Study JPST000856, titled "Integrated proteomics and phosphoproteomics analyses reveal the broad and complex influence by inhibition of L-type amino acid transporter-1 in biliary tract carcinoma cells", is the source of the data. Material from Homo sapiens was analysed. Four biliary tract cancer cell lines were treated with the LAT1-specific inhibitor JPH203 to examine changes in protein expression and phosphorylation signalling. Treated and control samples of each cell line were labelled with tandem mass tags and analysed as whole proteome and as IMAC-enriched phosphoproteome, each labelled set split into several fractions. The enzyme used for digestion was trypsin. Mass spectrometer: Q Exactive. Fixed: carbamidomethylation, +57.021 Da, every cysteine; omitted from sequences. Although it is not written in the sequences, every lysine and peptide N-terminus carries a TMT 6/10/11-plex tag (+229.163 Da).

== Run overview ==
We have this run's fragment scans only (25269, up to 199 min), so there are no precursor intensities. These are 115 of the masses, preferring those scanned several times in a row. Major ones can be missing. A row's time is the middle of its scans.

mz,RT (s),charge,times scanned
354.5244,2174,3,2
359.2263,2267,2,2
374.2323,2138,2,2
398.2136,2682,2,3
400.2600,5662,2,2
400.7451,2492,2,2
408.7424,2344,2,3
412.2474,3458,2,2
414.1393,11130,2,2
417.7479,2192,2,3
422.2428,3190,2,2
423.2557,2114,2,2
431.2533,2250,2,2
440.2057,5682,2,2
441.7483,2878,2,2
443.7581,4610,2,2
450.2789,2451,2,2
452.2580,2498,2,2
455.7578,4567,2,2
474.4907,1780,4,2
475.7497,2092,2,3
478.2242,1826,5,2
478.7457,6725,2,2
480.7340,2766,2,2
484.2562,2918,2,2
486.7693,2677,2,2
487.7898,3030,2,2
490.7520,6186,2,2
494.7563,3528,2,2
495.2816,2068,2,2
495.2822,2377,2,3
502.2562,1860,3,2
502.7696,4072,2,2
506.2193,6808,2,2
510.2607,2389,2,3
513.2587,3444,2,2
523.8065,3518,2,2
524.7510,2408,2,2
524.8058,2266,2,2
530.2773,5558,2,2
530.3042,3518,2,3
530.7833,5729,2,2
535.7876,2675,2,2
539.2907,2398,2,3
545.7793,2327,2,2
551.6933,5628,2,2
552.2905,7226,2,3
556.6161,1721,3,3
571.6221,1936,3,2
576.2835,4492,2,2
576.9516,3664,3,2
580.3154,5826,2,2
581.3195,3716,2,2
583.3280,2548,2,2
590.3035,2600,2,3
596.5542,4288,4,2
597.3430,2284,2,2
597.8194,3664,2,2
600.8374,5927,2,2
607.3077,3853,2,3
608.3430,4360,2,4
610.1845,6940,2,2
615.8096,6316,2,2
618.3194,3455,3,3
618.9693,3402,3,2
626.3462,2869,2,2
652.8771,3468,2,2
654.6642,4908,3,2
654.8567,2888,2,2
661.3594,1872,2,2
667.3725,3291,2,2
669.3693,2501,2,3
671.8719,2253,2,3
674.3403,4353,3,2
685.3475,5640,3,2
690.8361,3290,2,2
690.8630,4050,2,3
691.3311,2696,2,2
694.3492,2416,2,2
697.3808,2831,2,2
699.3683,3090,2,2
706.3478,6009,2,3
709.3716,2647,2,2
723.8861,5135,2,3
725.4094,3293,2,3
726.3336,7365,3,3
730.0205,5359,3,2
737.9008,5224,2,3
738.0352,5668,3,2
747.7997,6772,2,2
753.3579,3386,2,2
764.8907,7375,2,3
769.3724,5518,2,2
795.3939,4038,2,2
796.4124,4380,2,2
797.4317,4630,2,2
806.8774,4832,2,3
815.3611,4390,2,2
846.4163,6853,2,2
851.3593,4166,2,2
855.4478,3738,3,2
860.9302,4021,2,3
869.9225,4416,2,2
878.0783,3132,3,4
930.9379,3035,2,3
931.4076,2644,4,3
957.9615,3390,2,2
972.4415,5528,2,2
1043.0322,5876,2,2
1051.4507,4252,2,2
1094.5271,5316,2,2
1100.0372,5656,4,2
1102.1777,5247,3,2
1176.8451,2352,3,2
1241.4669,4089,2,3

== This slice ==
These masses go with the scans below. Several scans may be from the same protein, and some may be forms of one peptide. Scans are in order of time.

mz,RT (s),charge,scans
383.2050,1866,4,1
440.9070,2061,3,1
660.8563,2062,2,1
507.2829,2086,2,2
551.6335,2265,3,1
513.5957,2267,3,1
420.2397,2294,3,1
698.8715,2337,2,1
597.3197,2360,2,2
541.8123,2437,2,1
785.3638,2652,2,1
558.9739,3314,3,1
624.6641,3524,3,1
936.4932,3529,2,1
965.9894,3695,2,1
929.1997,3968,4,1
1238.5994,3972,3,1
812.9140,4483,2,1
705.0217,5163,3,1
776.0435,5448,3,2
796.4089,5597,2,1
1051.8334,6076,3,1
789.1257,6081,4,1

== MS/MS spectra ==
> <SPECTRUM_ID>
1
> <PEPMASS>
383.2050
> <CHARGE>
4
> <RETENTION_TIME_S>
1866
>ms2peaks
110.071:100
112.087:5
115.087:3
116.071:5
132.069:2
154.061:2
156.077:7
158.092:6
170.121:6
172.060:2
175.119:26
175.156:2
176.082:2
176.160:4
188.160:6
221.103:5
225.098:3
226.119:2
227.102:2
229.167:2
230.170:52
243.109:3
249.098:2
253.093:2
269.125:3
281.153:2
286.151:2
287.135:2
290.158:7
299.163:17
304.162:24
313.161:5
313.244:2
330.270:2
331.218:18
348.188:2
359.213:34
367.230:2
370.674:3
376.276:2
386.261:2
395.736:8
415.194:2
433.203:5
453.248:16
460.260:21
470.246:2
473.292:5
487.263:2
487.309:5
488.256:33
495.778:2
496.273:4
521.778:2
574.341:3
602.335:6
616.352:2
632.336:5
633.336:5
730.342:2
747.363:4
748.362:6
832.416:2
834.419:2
Peak identities: 175.119 y1 | 304.162 y2 | 433.203 y3 | 395.736 y4++ | 453.248 y5++ | 521.778 y6++ | 348.188 y6+++ | 359.213 b1 | 488.256 b2 | 313.161 b3++ | 370.674 b4++ | 158.092 y1-NH3 | 286.151 y2-H2O | 287.135 y2-NH3 | 415.194 y3-H2O | 470.246 b2-H2O | 331.218 a1 | 460.260 a2 | 225.098 int. HD-CO | 253.093 int. HD | 473.292 int. DK | 487.309 int. KE | 602.335 int. DKE | 616.352 int. KEE | 110.071 imm. H | 112.087 imm. R-NH3 | 230.170 intact tag
Possible peptides:
  EEHDKEER	99%
Protein: Epsin-1 (EPN1, Q9Y6I3)

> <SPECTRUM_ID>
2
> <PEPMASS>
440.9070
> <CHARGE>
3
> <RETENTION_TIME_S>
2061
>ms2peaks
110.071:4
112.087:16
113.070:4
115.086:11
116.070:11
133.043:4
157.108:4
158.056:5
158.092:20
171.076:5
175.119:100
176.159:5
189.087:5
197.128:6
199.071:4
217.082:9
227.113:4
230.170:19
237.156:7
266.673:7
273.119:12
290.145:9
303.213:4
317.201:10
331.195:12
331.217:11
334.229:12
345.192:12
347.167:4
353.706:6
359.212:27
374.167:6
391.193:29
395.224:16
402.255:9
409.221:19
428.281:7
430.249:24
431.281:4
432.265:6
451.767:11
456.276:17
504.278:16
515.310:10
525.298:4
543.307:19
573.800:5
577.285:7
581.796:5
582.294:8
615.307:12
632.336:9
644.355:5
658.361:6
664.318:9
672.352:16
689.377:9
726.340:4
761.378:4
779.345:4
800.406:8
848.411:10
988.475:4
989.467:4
Peak identities: 175.119 y1 | 290.145 y2 | 391.193 y3 | 504.278 y4 | 632.336 y5 | 761.378 y6 | 848.411 y7 | 317.201 b1 | 237.156 b2++ | 689.377 b4 | 345.192 b4++ | 409.221 b5++ | 573.800 b8++ | 157.108 y1-H2O | 158.092 y1-NH3 | 273.119 y2-NH3 | 374.167 y3-NH3 | 615.307 y5-NH3 | 456.276 b2-NH3 | 543.307 b3-NH3 | 672.352 b4-NH3 | 800.406 b5-NH3 | 189.087 int. SE-CO | 199.071 int. SE-H2O | 217.082 int. SE | 112.087 imm. R-NH3 | 230.170 intact tag
Possible peptides:
  SRSEQLTDR	99%
Protein: Glycerol-3-phosphate dehydrogenase, mitochondrial (GPD2, P43304)

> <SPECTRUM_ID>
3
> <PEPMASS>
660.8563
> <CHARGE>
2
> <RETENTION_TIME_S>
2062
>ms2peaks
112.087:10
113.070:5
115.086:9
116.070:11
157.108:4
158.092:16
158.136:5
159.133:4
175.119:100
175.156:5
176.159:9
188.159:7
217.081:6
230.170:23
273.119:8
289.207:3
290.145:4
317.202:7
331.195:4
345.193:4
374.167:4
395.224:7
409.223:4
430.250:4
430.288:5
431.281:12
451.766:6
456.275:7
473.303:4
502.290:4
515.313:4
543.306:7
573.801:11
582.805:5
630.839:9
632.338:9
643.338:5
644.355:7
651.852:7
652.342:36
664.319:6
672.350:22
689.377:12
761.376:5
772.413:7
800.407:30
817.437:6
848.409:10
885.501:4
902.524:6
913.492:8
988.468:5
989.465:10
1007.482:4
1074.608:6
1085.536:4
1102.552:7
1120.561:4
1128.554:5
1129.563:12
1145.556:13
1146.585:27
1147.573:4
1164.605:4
The same neutral mass as scan 2, at another charge and at about the same time. Shared peaks include that scan's b4++, b5++, b8++, y1, y2, y5, y6 and y7.
Peak identities: 175.119 y1 | 290.145 y2 | 632.338 y5 | 761.376 y6 | 848.409 y7 | 317.202 b1 | 473.303 b2 | 689.377 b4 | 345.193 b4++ | 817.437 b5 | 409.223 b5++ | 1146.585 b8 | 573.801 b8++ | 157.108 y1-H2O | 158.092 y1-NH3 | 273.119 y2-NH3 | 374.167 y3-NH3 | 456.275 b2-NH3 | 543.306 b3-NH3 | 672.350 b4-NH3 | 800.407 b5-NH3 | 913.492 b6-NH3 | 1129.563 b8-NH3 | 289.207 a1 | 651.852 precursor-H2O++ | 652.342 precursor-NH3++ | 217.081 int. SE | 112.087 imm. R-NH3 | 230.170 intact tag
Possible peptides:
  SRSEQLTDR	99%
Protein: Glycerol-3-phosphate dehydrogenase, mitochondrial (GPD2, P43304)

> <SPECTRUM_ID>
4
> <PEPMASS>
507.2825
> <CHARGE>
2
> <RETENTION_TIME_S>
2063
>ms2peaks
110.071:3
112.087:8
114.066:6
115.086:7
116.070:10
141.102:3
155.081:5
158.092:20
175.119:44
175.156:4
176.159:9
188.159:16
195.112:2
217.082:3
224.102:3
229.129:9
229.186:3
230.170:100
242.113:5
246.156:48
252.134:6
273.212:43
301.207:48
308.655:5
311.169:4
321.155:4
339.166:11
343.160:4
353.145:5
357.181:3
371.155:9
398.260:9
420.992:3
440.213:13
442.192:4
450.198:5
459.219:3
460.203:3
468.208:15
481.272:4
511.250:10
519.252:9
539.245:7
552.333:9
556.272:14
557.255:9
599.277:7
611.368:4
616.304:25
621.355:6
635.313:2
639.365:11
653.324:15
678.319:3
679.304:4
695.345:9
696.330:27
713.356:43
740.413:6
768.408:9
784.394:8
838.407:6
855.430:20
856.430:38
Peak identities: 175.119 y1 | 246.156 y2 | 519.252 y5 | 616.304 y6 | 308.655 y6++ | 713.356 y7 | 357.181 y7++ | 301.207 b1 | 398.260 b2 | 552.333 b4 | 639.365 b5 | 768.408 b6 | 158.092 y1-NH3 | 229.129 y2-NH3 | 599.277 y6-NH3 | 695.345 y7-H2O | 696.330 y7-NH3 | 621.355 b5-H2O | 273.212 a1 | 611.368 a5 | 740.413 a6 | 155.081 int. PG | 195.112 int. PP | 217.082 int. SE | 224.102 int. PGS-H2O | 242.113 int. PGS | 252.134 int. PPG | 339.166 int. PPGS | 371.155 int. PGSE | 442.192 int. PGSEA | 468.208 int. PPGSE | 539.245 int. PPGSEA | 112.087 imm. R-NH3 | 230.170 intact tag
Possible peptides:
  APPGSEAR	99%
Protein: Protein-S-isoprenylcysteine O-methyltransferase (ICMT, O60725)

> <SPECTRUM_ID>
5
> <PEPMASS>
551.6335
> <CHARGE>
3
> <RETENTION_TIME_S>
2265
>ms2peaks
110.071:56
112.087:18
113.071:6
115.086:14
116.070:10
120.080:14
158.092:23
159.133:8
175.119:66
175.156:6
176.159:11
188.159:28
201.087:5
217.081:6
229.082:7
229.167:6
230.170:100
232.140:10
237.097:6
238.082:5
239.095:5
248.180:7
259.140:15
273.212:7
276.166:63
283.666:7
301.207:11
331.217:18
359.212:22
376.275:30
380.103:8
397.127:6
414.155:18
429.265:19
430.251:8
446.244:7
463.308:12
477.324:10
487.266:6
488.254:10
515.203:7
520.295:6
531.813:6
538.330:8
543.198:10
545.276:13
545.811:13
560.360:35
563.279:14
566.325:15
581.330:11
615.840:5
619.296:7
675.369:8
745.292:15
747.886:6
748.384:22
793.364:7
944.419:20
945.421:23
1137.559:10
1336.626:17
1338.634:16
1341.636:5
Peak identities: 175.119 y1 | 276.166 y2 | 563.279 y5 | 793.364 y7 | 359.212 b1 | 446.244 b2 | 545.811 b6++ | 581.330 b7++ | 158.092 y1-NH3 | 259.140 y2-NH3 | 615.840 b8-H2O++ | 331.217 a1 | 112.087 imm. R-NH3 | 230.170 intact tag
Possible peptides:
  ESGKTEASETR	99%
Protein: Lysine-rich nucleolar protein 1 (KNOP1, Q1ED39)

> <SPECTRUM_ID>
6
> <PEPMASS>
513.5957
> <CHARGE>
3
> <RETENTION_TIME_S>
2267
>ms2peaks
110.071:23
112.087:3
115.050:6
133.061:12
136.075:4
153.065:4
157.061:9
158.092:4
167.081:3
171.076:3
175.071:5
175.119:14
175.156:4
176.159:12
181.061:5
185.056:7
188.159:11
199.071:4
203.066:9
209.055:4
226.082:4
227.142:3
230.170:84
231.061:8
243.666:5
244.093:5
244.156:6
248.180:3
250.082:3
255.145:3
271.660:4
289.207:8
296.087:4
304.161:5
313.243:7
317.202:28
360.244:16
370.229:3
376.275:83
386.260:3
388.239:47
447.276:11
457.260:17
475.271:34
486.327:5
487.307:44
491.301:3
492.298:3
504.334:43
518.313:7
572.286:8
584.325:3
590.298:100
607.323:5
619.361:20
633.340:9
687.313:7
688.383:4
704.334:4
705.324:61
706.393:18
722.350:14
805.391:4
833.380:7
Peak identities: 376.275 y1 | 504.334 y2 | 619.361 y3 | 706.393 y4 | 317.202 b1 | 388.239 b2 | 475.271 b3 | 590.298 b4 | 705.324 b5 | 833.380 b6 | 487.307 y2-NH3 | 244.156 y2-NH3++ | 688.383 y4-H2O | 370.229 b2-H2O | 457.260 b3-H2O | 572.286 b4-H2O | 687.313 b5-H2O | 289.207 a1 | 360.244 a2 | 447.276 a3 | 805.391 a6 | 175.071 int. SD-CO | 185.056 int. SD-H2O | 203.066 int. SD | 231.061 int. DD | 244.093 int. DQ | 230.170 intact tag
Possible peptides:
  SASDDQSDQK	99%
Protein: Prolyl 4-hydroxylase subunit alpha-1 (P4HA1, P13674)

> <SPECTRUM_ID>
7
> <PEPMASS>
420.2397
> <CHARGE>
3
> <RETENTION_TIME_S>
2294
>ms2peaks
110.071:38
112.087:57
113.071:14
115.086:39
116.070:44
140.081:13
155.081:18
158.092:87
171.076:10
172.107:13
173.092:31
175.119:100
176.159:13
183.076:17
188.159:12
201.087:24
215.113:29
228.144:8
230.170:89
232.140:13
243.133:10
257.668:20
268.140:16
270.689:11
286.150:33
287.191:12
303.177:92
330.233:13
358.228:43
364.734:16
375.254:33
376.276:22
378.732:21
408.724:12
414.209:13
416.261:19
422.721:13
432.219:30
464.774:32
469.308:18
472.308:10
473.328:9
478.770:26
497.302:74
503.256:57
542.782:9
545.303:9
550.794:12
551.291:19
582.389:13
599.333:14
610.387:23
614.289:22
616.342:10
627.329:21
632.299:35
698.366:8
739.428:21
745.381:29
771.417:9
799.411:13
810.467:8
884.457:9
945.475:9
Peak identities: 175.119 y1 | 232.140 y2 | 303.177 y3 | 432.219 y4 | 503.256 y5 | 632.299 y6 | 745.381 y7 | 358.228 b1 | 257.668 b2++ | 378.732 b4++ | 478.770 b6++ | 158.092 y1-NH3 | 215.113 y2-NH3 | 286.150 y3-NH3 | 414.209 y4-H2O | 614.289 y6-H2O | 884.457 y8-NH3 | 497.302 b2-NH3 | 610.387 b3-NH3 | 739.428 b4-NH3 | 810.467 b5-NH3 | 330.233 a1 | 173.092 int. EA-CO | 183.076 int. EA-H2O | 201.087 int. EA | 243.133 int. LE | 112.087 imm. R-NH3 | 230.170 intact tag
Possible peptides:
  QRLEAEAGR	99%
Protein: Plectin (PLEC, Q15149)

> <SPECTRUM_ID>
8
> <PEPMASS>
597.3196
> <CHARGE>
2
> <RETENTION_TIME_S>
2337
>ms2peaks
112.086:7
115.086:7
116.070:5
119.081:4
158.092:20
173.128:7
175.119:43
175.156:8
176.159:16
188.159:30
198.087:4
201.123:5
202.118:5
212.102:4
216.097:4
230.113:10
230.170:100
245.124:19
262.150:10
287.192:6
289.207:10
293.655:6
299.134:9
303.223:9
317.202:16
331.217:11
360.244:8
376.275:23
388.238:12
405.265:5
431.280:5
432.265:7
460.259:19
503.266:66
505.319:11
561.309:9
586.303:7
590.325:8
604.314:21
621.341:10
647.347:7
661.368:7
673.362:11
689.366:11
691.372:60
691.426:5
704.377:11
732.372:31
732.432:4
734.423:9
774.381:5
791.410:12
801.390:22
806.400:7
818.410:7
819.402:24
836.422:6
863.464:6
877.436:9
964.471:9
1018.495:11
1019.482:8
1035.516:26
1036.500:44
Peak identities: 175.119 y1 | 262.150 y2 | 590.325 y5 | 691.372 y6 | 806.400 y7 | 877.436 y8 | 317.202 b1 | 388.238 b2 | 503.266 b3 | 604.314 b4 | 732.372 b5 | 819.402 b6 | 158.092 y1-NH3 | 245.124 y2-NH3 | 673.362 y6-H2O | 586.303 b4-H2O | 801.390 b6-H2O | 289.207 a1 | 360.244 a2 | 704.377 a5 | 791.410 a6 | 173.128 int. SI-CO | 198.087 int. QS-H2O | 201.123 int. SI | 202.118 int. TQ-CO | 212.102 int. TQ-H2O | 216.097 int. QS | 230.113 int. TQ | 112.086 imm. R-NH3 | 230.170 intact tag
Possible peptides:
  SADTQSISR	99%
Protein: Glycerol-3-phosphate dehydrogenase, mitochondrial (GPD2, P43304)

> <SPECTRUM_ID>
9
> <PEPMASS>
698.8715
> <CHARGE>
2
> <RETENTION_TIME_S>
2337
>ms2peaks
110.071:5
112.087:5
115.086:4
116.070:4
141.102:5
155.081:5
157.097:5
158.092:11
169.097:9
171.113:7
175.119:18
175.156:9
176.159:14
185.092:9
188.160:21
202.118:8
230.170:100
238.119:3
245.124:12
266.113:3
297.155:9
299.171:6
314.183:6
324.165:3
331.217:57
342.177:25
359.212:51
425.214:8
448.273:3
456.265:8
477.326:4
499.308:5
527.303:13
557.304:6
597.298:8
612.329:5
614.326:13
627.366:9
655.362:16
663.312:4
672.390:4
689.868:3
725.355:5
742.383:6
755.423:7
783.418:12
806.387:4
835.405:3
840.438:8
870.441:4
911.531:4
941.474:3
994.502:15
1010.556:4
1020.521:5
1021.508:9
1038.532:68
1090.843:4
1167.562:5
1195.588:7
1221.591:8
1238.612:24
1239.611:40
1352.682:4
Peak identities: 175.119 y1 | 557.304 y5 | 614.326 y6 | 742.383 y7 | 870.441 y8 | 941.474 y9 | 359.212 b1 | 456.265 b2 | 527.303 b3 | 655.362 b4 | 783.418 b5 | 840.438 b6 | 1038.532 b8 | 158.092 y1-NH3 | 245.124 y2-NH3 | 342.177 y3-NH3 | 597.298 y6-NH3 | 725.355 y7-NH3 | 1020.521 b8-H2O | 1021.508 b8-NH3 | 331.217 a1 | 499.308 a3 | 627.366 a4 | 755.423 a5 | 689.868 precursor-H2O++ | 141.102 int. PA-CO | 155.081 int. GP | 157.097 int. PS-CO | 169.097 int. PA | 185.092 int. PS | 297.155 int. PAQ | 425.214 int. PAQQ | 112.087 imm. R-NH3 | 230.170 intact tag
Possible peptides:
  EPAQQGPTPSR	99%
Protein: Rho guanine nucleotide exchange factor 11 (ARHGEF11, O15085)

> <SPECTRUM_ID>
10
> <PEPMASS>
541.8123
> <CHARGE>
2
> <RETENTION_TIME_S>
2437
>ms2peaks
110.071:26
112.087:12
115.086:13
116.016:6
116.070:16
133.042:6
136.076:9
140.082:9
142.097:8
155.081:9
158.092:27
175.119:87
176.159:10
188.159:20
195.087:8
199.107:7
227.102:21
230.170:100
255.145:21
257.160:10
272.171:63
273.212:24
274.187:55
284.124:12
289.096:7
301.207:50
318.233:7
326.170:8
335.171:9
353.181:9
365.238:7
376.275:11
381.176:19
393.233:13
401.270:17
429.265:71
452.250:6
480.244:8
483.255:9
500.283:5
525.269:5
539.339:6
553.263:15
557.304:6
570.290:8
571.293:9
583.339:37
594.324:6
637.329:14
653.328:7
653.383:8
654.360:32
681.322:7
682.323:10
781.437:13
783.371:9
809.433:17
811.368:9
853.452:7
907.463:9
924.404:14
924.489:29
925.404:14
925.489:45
Peak identities: 175.119 y1 | 274.187 y2 | 500.283 y4 | 557.304 y5 | 654.360 y6 | 301.207 b1 | 429.265 b2 | 583.339 b4 | 809.433 b6 | 158.092 y1-NH3 | 257.160 y2-NH3 | 483.255 y4-NH3 | 637.329 y6-NH3 | 273.212 a1 | 401.270 a2 | 781.437 a6 | 284.124 int. GPE | 326.170 int. PEV | 381.176 int. PGPE | 480.244 int. PGPEV | 112.087 imm. R-NH3 | 230.170 intact tag
Possible peptides:
  AQPGPEVR	99%
Protein: RNA polymerase II subunit A C-terminal domain phosphatase (CTDP1, Q9Y5B0)

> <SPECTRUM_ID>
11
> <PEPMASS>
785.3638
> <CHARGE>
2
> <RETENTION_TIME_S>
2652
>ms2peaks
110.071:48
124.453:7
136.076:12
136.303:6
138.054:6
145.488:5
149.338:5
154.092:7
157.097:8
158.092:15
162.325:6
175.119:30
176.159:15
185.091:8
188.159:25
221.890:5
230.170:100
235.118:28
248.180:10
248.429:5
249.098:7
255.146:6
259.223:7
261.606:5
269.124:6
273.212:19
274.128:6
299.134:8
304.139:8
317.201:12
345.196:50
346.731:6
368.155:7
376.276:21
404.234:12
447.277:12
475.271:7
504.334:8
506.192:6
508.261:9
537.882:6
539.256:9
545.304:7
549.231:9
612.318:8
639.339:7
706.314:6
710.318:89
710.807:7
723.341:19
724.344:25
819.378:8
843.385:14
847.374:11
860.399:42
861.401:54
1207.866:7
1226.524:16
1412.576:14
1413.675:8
Peak identities: 175.119 y1 | 539.256 y5 | 723.341 y7 | 860.399 y8 | 345.196 b1 | 508.261 b2 | 710.318 b4 | 847.374 b5 | 158.092 y1-NH3 | 706.314 y7-NH3 | 317.201 a1 | 819.378 a5 | 299.134 int. PSGG | 549.231 int. PSGGSY | 110.071 imm. H | 136.076 imm. Y | 230.170 intact tag
Possible peptides:
  DYSDHPSGGSYR	95%
Protein: RNA-binding motif protein, X chromosome (RBMX, P38159) (or a close relative)

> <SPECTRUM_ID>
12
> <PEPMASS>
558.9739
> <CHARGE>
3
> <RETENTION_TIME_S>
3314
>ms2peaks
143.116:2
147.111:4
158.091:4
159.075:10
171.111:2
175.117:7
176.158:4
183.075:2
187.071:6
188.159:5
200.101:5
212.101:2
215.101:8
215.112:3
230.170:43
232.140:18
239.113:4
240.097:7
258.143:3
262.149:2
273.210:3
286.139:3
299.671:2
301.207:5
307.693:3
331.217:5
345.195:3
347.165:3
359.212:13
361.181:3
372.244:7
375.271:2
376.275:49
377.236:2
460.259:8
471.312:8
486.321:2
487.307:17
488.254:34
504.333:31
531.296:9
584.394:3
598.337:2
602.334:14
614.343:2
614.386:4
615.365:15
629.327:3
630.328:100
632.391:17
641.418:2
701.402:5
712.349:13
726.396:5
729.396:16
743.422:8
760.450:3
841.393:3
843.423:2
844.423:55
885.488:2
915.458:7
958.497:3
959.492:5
Peak identities: 376.275 y1 | 504.333 y2 | 632.391 y3 | 760.450 y4 | 359.212 b1 | 488.254 b2 | 630.328 b4 | 729.396 b5 | 844.423 b6 | 915.458 b7 | 486.321 y2-H2O | 487.307 y2-NH3 | 615.365 y3-NH3 | 743.422 y4-NH3 | 331.217 a1 | 460.259 a2 | 531.296 a3 | 602.334 a4 | 701.402 a5 | 143.116 int. AV-CO | 159.075 int. DA-CO | 171.111 int. AV | 187.071 int. DA | 200.101 int. AQ | 215.101 int. VD | 286.139 int. AVD | 230.170 intact tag
Possible peptides:
  EEAAVDAQQQK	99%
Protein: Plectin (PLEC, Q15149)

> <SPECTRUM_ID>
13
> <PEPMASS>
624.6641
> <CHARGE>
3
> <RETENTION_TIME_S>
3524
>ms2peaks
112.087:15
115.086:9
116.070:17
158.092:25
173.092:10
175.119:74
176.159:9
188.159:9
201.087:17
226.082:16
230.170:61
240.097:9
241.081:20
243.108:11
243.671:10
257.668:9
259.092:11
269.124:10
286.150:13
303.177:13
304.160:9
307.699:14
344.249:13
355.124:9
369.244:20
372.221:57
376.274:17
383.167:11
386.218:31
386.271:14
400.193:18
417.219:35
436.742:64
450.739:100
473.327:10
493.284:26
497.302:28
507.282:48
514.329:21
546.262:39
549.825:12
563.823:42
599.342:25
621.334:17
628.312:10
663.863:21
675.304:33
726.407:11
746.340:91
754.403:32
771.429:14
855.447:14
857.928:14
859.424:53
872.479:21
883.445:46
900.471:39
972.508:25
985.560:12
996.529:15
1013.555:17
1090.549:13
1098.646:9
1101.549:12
Peak identities: 175.119 y1 | 303.177 y2 | 417.219 y3 | 546.262 y4 | 675.304 y5 | 746.340 y6 | 859.424 y7 | 972.508 y8 | 1101.549 y9 | 386.271 b1 | 514.329 b2 | 257.668 b2++ | 771.429 b4 | 386.218 b4++ | 900.471 b5 | 450.739 b5++ | 1013.555 b6 | 507.282 b6++ | 563.823 b7++ | 599.342 b8++ | 663.863 b9++ | 158.092 y1-NH3 | 286.150 y2-NH3 | 400.193 y3-NH3 | 497.302 b2-NH3 | 754.403 b4-NH3 | 883.445 b5-NH3 | 996.529 b6-NH3 | 872.479 a5 | 985.560 a6 | 173.092 int. AE-CO | 201.087 int. AE | 241.081 int. EE-H2O | 243.108 int. NQ | 259.092 int. EE | 112.087 imm. R-NH3 | 230.170 intact tag
Possible peptides:
  RQQEELLAEENQR	99%
Protein: Plectin (PLEC, Q15149)

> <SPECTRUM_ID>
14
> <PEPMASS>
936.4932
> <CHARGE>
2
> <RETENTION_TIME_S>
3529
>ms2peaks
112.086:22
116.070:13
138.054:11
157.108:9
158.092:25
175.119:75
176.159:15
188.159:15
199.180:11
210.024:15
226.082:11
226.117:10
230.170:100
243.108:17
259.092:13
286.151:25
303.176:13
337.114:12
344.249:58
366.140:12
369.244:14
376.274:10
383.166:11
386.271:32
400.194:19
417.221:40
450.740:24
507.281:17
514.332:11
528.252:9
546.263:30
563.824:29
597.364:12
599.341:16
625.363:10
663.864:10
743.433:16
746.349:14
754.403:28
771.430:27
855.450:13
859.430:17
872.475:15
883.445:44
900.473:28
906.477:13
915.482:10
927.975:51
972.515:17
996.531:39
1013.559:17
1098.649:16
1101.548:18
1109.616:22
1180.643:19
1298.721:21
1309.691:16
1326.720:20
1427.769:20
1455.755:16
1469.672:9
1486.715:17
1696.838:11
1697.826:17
Same neutral mass as scan 13, in a different charge state and at about the same time. The peaks in common include that scan's y1, y2, y3, y4, y6, y7, y8 and y9.
Peak identities: 175.119 y1 | 303.176 y2 | 417.221 y3 | 546.263 y4 | 746.349 y6 | 859.430 y7 | 972.515 y8 | 1101.548 y9 | 1486.715 y12 | 386.271 b1 | 514.332 b2 | 771.430 b4 | 900.473 b5 | 1013.559 b6 | 507.281 b6++ | 563.824 b7++ | 599.341 b8++ | 1326.720 b9 | 663.864 b9++ | 1455.755 b10 | 157.108 y1-H2O | 158.092 y1-NH3 | 286.151 y2-NH3 | 400.194 y3-NH3 | 528.252 y4-H2O | 1469.672 y12-NH3 | 625.363 b3-NH3 | 754.403 b4-NH3 | 883.445 b5-NH3 | 996.531 b6-NH3 | 1109.616 b7-NH3 | 1180.643 b8-NH3 | 1309.691 b9-NH3 | 743.433 a4 | 872.475 a5 | 1298.721 a9 | 1427.769 a10 | 927.975 precursor-NH3++ | 243.108 int. NQ | 259.092 int. EE | 112.086 imm. R-NH3 | 230.170 intact tag
Possible peptides:
  RQQEELLAEENQR	99%
Protein: Plectin (PLEC, Q15149)

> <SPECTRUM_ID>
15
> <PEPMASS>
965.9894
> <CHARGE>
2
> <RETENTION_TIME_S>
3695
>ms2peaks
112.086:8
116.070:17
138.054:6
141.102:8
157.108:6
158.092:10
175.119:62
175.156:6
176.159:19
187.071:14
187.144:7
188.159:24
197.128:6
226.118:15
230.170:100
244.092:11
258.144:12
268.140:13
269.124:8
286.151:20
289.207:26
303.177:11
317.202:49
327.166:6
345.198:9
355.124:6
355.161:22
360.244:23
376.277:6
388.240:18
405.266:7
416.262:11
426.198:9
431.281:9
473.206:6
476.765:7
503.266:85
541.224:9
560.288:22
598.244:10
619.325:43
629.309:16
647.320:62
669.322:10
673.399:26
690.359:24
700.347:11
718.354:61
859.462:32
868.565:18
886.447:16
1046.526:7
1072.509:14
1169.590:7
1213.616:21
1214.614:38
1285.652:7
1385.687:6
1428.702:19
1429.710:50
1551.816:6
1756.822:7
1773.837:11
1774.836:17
Peak identities: 175.119 y1 | 303.177 y2 | 416.262 y3 | 673.399 y6 | 859.462 y8 | 1213.616 y12 | 1428.702 y15 | 317.202 b1 | 388.240 b2 | 503.266 b3 | 560.288 b4 | 647.320 b5 | 718.354 b6 | 886.447 b8 | 1072.509 b10 | 157.108 y1-H2O | 158.092 y1-NH3 | 286.151 y2-NH3 | 629.309 b5-H2O | 700.347 b6-H2O | 289.207 a1 | 360.244 a2 | 619.325 a5 | 690.359 a6 | 187.071 int. AD | 226.118 int. PAG | 244.092 int. ADG | 258.144 int. GVT | 327.166 int. SAPA | 355.161 int. PAGE | 541.224 int. PAGEGE | 112.086 imm. R-NH3 | 230.170 intact tag
Possible peptides:
  SADGSAPAGEGEGVTLQR	99%
Protein: Large neutral amino acids transporter small subunit 1 (SLC7A5, Q01650)

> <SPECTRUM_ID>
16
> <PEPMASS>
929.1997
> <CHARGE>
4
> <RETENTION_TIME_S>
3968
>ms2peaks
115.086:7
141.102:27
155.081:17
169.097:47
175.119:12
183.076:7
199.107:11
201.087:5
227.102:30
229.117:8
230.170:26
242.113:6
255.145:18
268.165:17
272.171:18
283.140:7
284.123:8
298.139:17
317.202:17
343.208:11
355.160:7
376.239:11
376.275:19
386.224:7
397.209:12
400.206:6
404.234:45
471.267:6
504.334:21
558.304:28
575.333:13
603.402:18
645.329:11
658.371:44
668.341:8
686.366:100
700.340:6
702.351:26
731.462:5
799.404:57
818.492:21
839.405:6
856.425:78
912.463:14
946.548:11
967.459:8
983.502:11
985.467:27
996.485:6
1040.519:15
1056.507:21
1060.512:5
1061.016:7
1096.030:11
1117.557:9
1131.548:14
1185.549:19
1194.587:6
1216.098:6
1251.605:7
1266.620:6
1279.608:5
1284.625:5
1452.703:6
Peak identities: 175.119 y1 | 272.171 y2 | 343.208 y3 | 471.267 y4 | 645.329 y6 | 702.351 y7 | 799.404 y8 | 400.206 y8++ | 856.425 y9 | 985.467 y10 | 1056.507 y11 | 1185.549 y12 | 1284.625 y13 | 1452.703 y15 | 317.202 b1 | 404.234 b2 | 558.304 b4 | 686.366 b5 | 912.463 b7 | 983.502 b8 | 1040.519 b9 | 1266.620 b11 | 996.485 b18++ | 1060.512 b19++ | 1096.030 b20++ | 1131.548 b21++ | 255.145 y2-NH3 | 839.405 y9-NH3 | 967.459 y10-H2O | 386.224 b2-H2O | 376.239 a2 | 658.371 a5 | 141.102 int. AP-CO | 155.081 int. PG | 169.097 int. AP | 183.076 int. EA-H2O | 199.107 int. PE-CO | 201.087 int. EA | 227.102 int. PE | 229.117 int. VE | 242.113 int. SPG | 268.165 int. PAV | 283.140 int. PGQ | 284.123 int. GPE | 298.139 int. PEA | 355.160 int. QPE | 397.209 int. PAVE | 230.170 intact tag | 1061.016 b19++ iso1
Possible peptides:
  SSPGQPEAGPEGAQERPSQAAPAVEAEGPGSSQAPR	90%
Protein: Alpha-taxilin (TXLNA, P40222)

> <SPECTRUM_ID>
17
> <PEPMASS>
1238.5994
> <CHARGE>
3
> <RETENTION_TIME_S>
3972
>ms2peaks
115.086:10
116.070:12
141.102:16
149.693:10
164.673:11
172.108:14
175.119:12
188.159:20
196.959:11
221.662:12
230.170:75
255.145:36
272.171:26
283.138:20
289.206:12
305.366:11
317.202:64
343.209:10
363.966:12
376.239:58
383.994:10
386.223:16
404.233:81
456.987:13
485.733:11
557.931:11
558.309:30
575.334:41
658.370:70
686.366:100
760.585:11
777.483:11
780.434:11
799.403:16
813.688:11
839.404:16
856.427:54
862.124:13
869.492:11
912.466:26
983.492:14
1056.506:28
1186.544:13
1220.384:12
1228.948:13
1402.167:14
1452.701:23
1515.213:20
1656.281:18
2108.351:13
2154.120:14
The same neutral mass as scan 16, in a different charge state and at about the same time. Recurring here: that scan's b8, y1, y2, y3, y8, y9, y11 and y15.
Peak identities: 175.119 y1 | 272.171 y2 | 343.209 y3 | 172.108 y3++ | 799.403 y8 | 856.427 y9 | 1056.506 y11 | 1452.701 y15 | 317.202 b1 | 404.233 b2 | 558.309 b4 | 686.366 b5 | 912.466 b7 | 983.492 b8 | 255.145 y2-NH3 | 839.404 y9-NH3 | 386.223 b2-H2O | 289.206 a1 | 376.239 a2 | 658.370 a5 | 283.138 int. PGQ | 230.170 intact tag
Possible peptides:
  SSPGQPEAGPEGAQERPSQAAPAVEAEGPGSSQAPR	90%
Protein: Alpha-taxilin (TXLNA, P40222)

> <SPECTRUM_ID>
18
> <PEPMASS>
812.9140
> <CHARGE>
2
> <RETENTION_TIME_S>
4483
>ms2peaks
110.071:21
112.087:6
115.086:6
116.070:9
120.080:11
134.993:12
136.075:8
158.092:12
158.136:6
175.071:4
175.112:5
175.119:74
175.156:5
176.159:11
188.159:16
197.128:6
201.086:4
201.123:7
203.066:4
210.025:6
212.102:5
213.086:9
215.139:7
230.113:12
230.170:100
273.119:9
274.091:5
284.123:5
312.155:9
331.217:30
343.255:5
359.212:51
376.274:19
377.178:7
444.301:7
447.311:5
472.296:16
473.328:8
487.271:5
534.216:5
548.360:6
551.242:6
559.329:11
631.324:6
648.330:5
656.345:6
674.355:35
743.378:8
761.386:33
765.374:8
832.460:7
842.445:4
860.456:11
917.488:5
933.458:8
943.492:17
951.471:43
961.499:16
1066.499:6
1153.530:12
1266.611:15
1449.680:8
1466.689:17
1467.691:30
Peak identities: 175.119 y1 | 377.178 y3 | 551.242 y5 | 765.374 y7 | 951.471 y9 | 1066.499 y10 | 1153.530 y11 | 1266.611 y12 | 359.212 b1 | 472.296 b2 | 559.329 b3 | 674.355 b4 | 761.386 b5 | 860.456 b6 | 961.499 b7 | 158.092 y1-NH3 | 273.119 y2-NH3 | 534.216 y5-NH3 | 933.458 y9-H2O | 656.345 b4-H2O | 743.378 b5-H2O | 842.445 b6-H2O | 943.492 b7-H2O | 331.217 a1 | 444.301 a2 | 832.460 a6 | 175.071 int. SS | 197.128 int. TL-H2O | 201.123 int. LS | 203.066 int. SD | 215.139 int. TL | 112.087 imm. R-NH3 | 230.170 intact tag
Possible peptides:
  ELSDSVTLSSSDR	99%
Protein: Nuclear pore complex protein Nup155 (NUP155, O75694)

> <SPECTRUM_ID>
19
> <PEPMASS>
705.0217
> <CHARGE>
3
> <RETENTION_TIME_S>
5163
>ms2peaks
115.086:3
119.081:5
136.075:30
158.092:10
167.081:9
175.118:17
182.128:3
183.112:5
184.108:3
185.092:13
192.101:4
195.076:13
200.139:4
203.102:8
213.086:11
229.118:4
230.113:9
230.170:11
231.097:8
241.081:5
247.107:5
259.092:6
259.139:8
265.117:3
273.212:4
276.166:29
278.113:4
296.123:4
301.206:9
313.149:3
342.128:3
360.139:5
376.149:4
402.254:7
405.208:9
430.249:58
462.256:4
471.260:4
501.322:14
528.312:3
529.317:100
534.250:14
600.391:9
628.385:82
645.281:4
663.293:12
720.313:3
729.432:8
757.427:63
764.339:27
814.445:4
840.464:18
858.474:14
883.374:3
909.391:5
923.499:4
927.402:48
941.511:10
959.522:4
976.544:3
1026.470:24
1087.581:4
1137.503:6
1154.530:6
Peak identities: 175.118 y1 | 276.166 y2 | 405.208 y3 | 534.250 y4 | 663.293 y5 | 764.339 y6 | 927.402 y7 | 1026.470 y8 | 1154.530 y9 | 301.206 b1 | 430.249 b2 | 529.317 b3 | 628.385 b4 | 757.427 b5 | 858.474 b6 | 959.522 b7 | 1087.581 b8 | 158.092 y1-NH3 | 259.139 y2-NH3 | 645.281 y5-H2O | 909.391 y7-H2O | 1137.503 y9-NH3 | 840.464 b6-H2O | 941.511 b7-H2O | 273.212 a1 | 402.254 a2 | 501.322 a3 | 600.391 a4 | 729.432 a5 | 185.092 int. TT-H2O | 203.102 int. TT | 213.086 int. ET-H2O | 229.118 int. EV | 230.113 int. TQ | 231.097 int. ET | 241.081 int. EE-H2O | 247.107 int. YT-H2O | 259.092 int. EE | 265.117 int. YT | 342.128 int. TEE-H2O | 360.139 int. TEE | 136.075 imm. Y | 230.170 intact tag
Possible peptides:
  AEVVETTQVYTEEETR	99%
Protein: Plectin (PLEC, Q15149)

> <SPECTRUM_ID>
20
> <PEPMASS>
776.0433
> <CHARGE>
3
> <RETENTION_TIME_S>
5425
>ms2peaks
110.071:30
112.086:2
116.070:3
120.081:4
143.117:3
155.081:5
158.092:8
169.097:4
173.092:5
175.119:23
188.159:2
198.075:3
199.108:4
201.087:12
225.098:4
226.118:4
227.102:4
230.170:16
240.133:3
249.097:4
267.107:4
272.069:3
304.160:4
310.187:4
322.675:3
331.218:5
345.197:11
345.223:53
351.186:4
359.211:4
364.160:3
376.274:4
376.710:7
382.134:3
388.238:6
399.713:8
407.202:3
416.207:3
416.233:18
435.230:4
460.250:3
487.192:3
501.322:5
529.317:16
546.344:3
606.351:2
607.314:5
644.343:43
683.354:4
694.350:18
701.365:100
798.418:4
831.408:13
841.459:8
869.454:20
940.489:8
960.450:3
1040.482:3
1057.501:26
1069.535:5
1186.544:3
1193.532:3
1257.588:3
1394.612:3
Peak identities: 175.119 y1 | 345.223 y3 | 460.250 y4 | 607.314 y5 | 304.160 y5++ | 694.350 y6 | 831.408 y7 | 416.207 y7++ | 960.450 y8 | 1057.501 y9 | 1186.544 y10 | 1257.588 y11 | 345.197 b1 | 416.233 b2 | 529.317 b3 | 644.343 b4 | 701.365 b5 | 798.418 b6 | 869.454 b7 | 940.489 b8 | 1069.535 b9 | 158.092 y1-NH3 | 407.202 y7-H2O++ | 1040.482 y9-NH3 | 683.354 b5-H2O | 388.238 a2 | 501.322 a3 | 841.459 a7 | 155.081 int. GP | 169.097 int. PA | 173.092 int. AE-CO | 199.108 int. EP-CO | 201.087 int. AE | 225.098 int. HS | 226.118 int. GPA | 227.102 int. EP | 240.133 int. PAA | 249.097 int. EH-H2O | 267.107 int. EH | 364.160 int. PEH | 487.192 int. HSFD | 110.071 imm. H | 112.086 imm. R-NH3 | 120.081 imm. F | 230.170 intact tag
Possible peptides:
  DALDGPAAEAEPEHSFDGLR	99%
Protein: Plectin (PLEC, Q15149)

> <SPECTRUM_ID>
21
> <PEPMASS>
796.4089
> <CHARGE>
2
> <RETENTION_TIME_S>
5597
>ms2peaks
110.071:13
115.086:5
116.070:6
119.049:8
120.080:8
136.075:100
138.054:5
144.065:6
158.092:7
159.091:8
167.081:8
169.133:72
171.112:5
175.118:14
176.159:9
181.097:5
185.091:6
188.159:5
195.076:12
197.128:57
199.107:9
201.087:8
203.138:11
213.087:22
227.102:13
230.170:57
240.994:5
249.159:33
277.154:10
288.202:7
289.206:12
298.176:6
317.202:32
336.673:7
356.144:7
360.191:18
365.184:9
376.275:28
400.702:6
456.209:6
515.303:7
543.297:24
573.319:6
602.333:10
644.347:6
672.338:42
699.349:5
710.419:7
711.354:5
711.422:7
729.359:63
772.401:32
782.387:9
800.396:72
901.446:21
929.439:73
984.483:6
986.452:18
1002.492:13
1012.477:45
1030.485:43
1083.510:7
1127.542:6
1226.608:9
Peak identities: 203.138 y2 | 317.202 b1 | 543.297 b3 | 672.338 b4 | 729.359 b5 | 800.396 b6 | 929.439 b7 | 1030.485 b8 | 1127.542 b9 | 1226.608 b10 | 711.354 b5-H2O | 782.387 b6-H2O | 1012.477 b8-H2O | 289.206 a1 | 515.303 a3 | 644.347 a4 | 772.401 a6 | 901.446 a7 | 1002.492 a8 | 169.133 int. PV-CO | 171.112 int. TP-CO | 181.097 int. TP-H2O | 197.128 int. PV | 199.107 int. TP | 201.087 int. AE | 227.102 int. PE | 249.159 int. YL-CO | 277.154 int. YL | 298.176 int. TPV | 356.144 int. PEE | 360.191 int. PVY | 136.075 imm. Y | 230.170 intact tag
Possible peptides:
  SPEEGAETPVYLA	99%
Protein: Carbonyl reductase [NADPH] 1 (CBR1, P16152)

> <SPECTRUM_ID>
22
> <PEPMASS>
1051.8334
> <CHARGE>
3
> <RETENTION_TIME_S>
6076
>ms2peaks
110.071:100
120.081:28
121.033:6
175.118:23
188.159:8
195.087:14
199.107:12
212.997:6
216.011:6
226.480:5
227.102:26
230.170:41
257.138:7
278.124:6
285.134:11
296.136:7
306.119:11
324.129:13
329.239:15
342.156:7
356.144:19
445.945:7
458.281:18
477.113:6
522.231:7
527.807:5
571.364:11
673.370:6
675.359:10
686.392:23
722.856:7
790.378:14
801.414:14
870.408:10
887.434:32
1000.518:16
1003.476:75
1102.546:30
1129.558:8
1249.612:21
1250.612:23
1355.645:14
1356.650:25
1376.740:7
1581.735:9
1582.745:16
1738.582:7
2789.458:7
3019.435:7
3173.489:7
Peak identities: 175.118 y1 | 790.378 y8 | 887.434 y9 | 1000.518 y10 | 1129.558 y11 | 1355.645 y13 | 1581.735 y15 | 329.239 b1 | 458.281 b2 | 571.364 b3 | 686.392 b4 | 801.414 b5 | 1003.476 b7 | 1102.546 b8 | 1249.612 b9 | 870.408 y9-NH3 | 195.087 int. HG | 199.107 int. EP-CO | 227.102 int. EP | 257.138 int. FH-CO | 285.134 int. FH | 306.119 int. HGE-H2O | 324.129 int. HGE | 342.156 int. FHG | 356.144 int. EPE | 110.071 imm. H | 120.081 imm. F | 230.170 intact tag | 1250.612 b9 iso1 | 1582.745 y15 iso1
Possible peptides:
  VELDDSDVFHGEPEPEELPGGTGSQQR	99%
Protein: Rho guanine nucleotide exchange factor 11 (ARHGEF11, O15085)

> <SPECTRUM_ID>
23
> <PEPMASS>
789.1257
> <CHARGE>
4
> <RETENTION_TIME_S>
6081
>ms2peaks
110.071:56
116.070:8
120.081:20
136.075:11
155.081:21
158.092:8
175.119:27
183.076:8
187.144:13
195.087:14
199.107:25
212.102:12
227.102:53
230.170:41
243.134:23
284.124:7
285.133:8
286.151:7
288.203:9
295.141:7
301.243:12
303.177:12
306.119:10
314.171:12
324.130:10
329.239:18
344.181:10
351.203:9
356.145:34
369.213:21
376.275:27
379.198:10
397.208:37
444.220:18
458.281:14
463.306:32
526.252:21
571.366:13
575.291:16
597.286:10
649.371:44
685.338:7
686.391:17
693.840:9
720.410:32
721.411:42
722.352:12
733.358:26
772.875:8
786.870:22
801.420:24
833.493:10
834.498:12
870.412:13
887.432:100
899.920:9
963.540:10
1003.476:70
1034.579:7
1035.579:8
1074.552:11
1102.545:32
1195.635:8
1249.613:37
The same neutral mass as scan 22, in a different charge state and at about the same time. Recurring here: scan 22's b3, b4, b5, b7, b8, b9, y1 and y9.
Peak identities: 175.119 y1 | 303.177 y2 | 575.291 y5 | 733.358 y7 | 887.432 y9 | 444.220 y9++ | 329.239 b1 | 458.281 b2 | 571.366 b3 | 686.391 b4 | 801.420 b5 | 1003.476 b7 | 1102.545 b8 | 1249.613 b9 | 693.840 b10++ | 722.352 b11++ | 786.870 b12++ | 899.920 b14++ | 158.092 y1-NH3 | 286.151 y2-NH3 | 870.412 y9-NH3 | 301.243 a1 | 1074.552 a8 | 155.081 int. PG | 195.087 int. HG | 199.107 int. EP-CO | 212.102 int. PGG | 227.102 int. EP | 243.134 int. EL | 284.124 int. GEP | 285.133 int. FH | 306.119 int. HGE-H2O | 324.130 int. HGE | 356.145 int. EPE | 397.208 int. ELPG | 110.071 imm. H | 120.081 imm. F | 230.170 intact tag
Possible peptides:
  VELDDSDVFHGEPEPEELPGGTGSQQR	99%
Protein: Rho guanine nucleotide exchange factor 11 (ARHGEF11, O15085)

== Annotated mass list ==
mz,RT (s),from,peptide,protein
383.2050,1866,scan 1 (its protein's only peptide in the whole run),EEHDKEER,EPN1 (rests on one peptide)
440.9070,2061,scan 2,SRSEQLTDR,GPD2
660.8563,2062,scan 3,SRSEQLTDR,GPD2
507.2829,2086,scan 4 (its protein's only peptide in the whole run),APPGSEAR,ICMT (rests on one peptide)
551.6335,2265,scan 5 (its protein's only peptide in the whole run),ESGKTEASETR,KNOP1 (rests on one peptide)
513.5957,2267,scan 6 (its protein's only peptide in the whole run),SASDDQSDQK,P4HA1 (rests on one peptide)
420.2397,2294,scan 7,QRLEAEAGR,PLEC
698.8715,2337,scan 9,EPAQQGPTPSR,ARHGEF11
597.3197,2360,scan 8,SADTQSISR,GPD2
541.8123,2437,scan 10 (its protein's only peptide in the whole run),AQPGPEVR,CTDP1 (rests on one peptide)
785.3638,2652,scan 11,DYSDHPSGGSYR,RBMX (or a close relative)
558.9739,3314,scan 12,EEAAVDAQQQK,PLEC
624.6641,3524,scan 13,RQQEELLAEENQR,PLEC
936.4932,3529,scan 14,RQQEELLAEENQR,PLEC
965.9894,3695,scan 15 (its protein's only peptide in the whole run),SADGSAPAGEGEGVTLQR,SLC7A5 (rests on one peptide)
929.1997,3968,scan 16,SSPGQPEAGPEGAQERPSQAAPAVEAEGPGSSQAPR,TXLNA
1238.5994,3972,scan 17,SSPGQPEAGPEGAQERPSQAAPAVEAEGPGSSQAPR,TXLNA
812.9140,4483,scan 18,ELSDSVTLSSSDR,NUP155
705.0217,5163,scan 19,AEVVETTQVYTEEETR,PLEC
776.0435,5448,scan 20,DALDGPAAEAEPEHSFDGLR,PLEC
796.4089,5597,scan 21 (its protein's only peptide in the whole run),SPEEGAETPVYLA,CBR1 (rests on one peptide)
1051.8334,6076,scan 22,VELDDSDVFHGEPEPEELPGGTGSQQR,ARHGEF11
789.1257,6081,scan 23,VELDDSDVFHGEPEPEELPGGTGSQQR,ARHGEF11

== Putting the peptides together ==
- Scans 2, 3 and 8: 2 peptides of Glycerol-3-phosphate dehydrogenase, mitochondrial (GPD2, P43304). These scans cover residues 410-418 and 607-615 of its 727 residues.
- Scans 7, 12, 13, 14, 19 and 20: 5 peptides of Plectin (PLEC, Q15149). These scans cover residues 1542-1552, 1924-1932, 2718-2730, 2768-2787 and 3686-3701 of its 4684 residues.
- Scans 9, 22 and 23: 2 peptides of Rho guanine nucleotide exchange factor 11 (ARHGEF11, O15085). These scans cover residues 1101-1138 of its 1522 residues.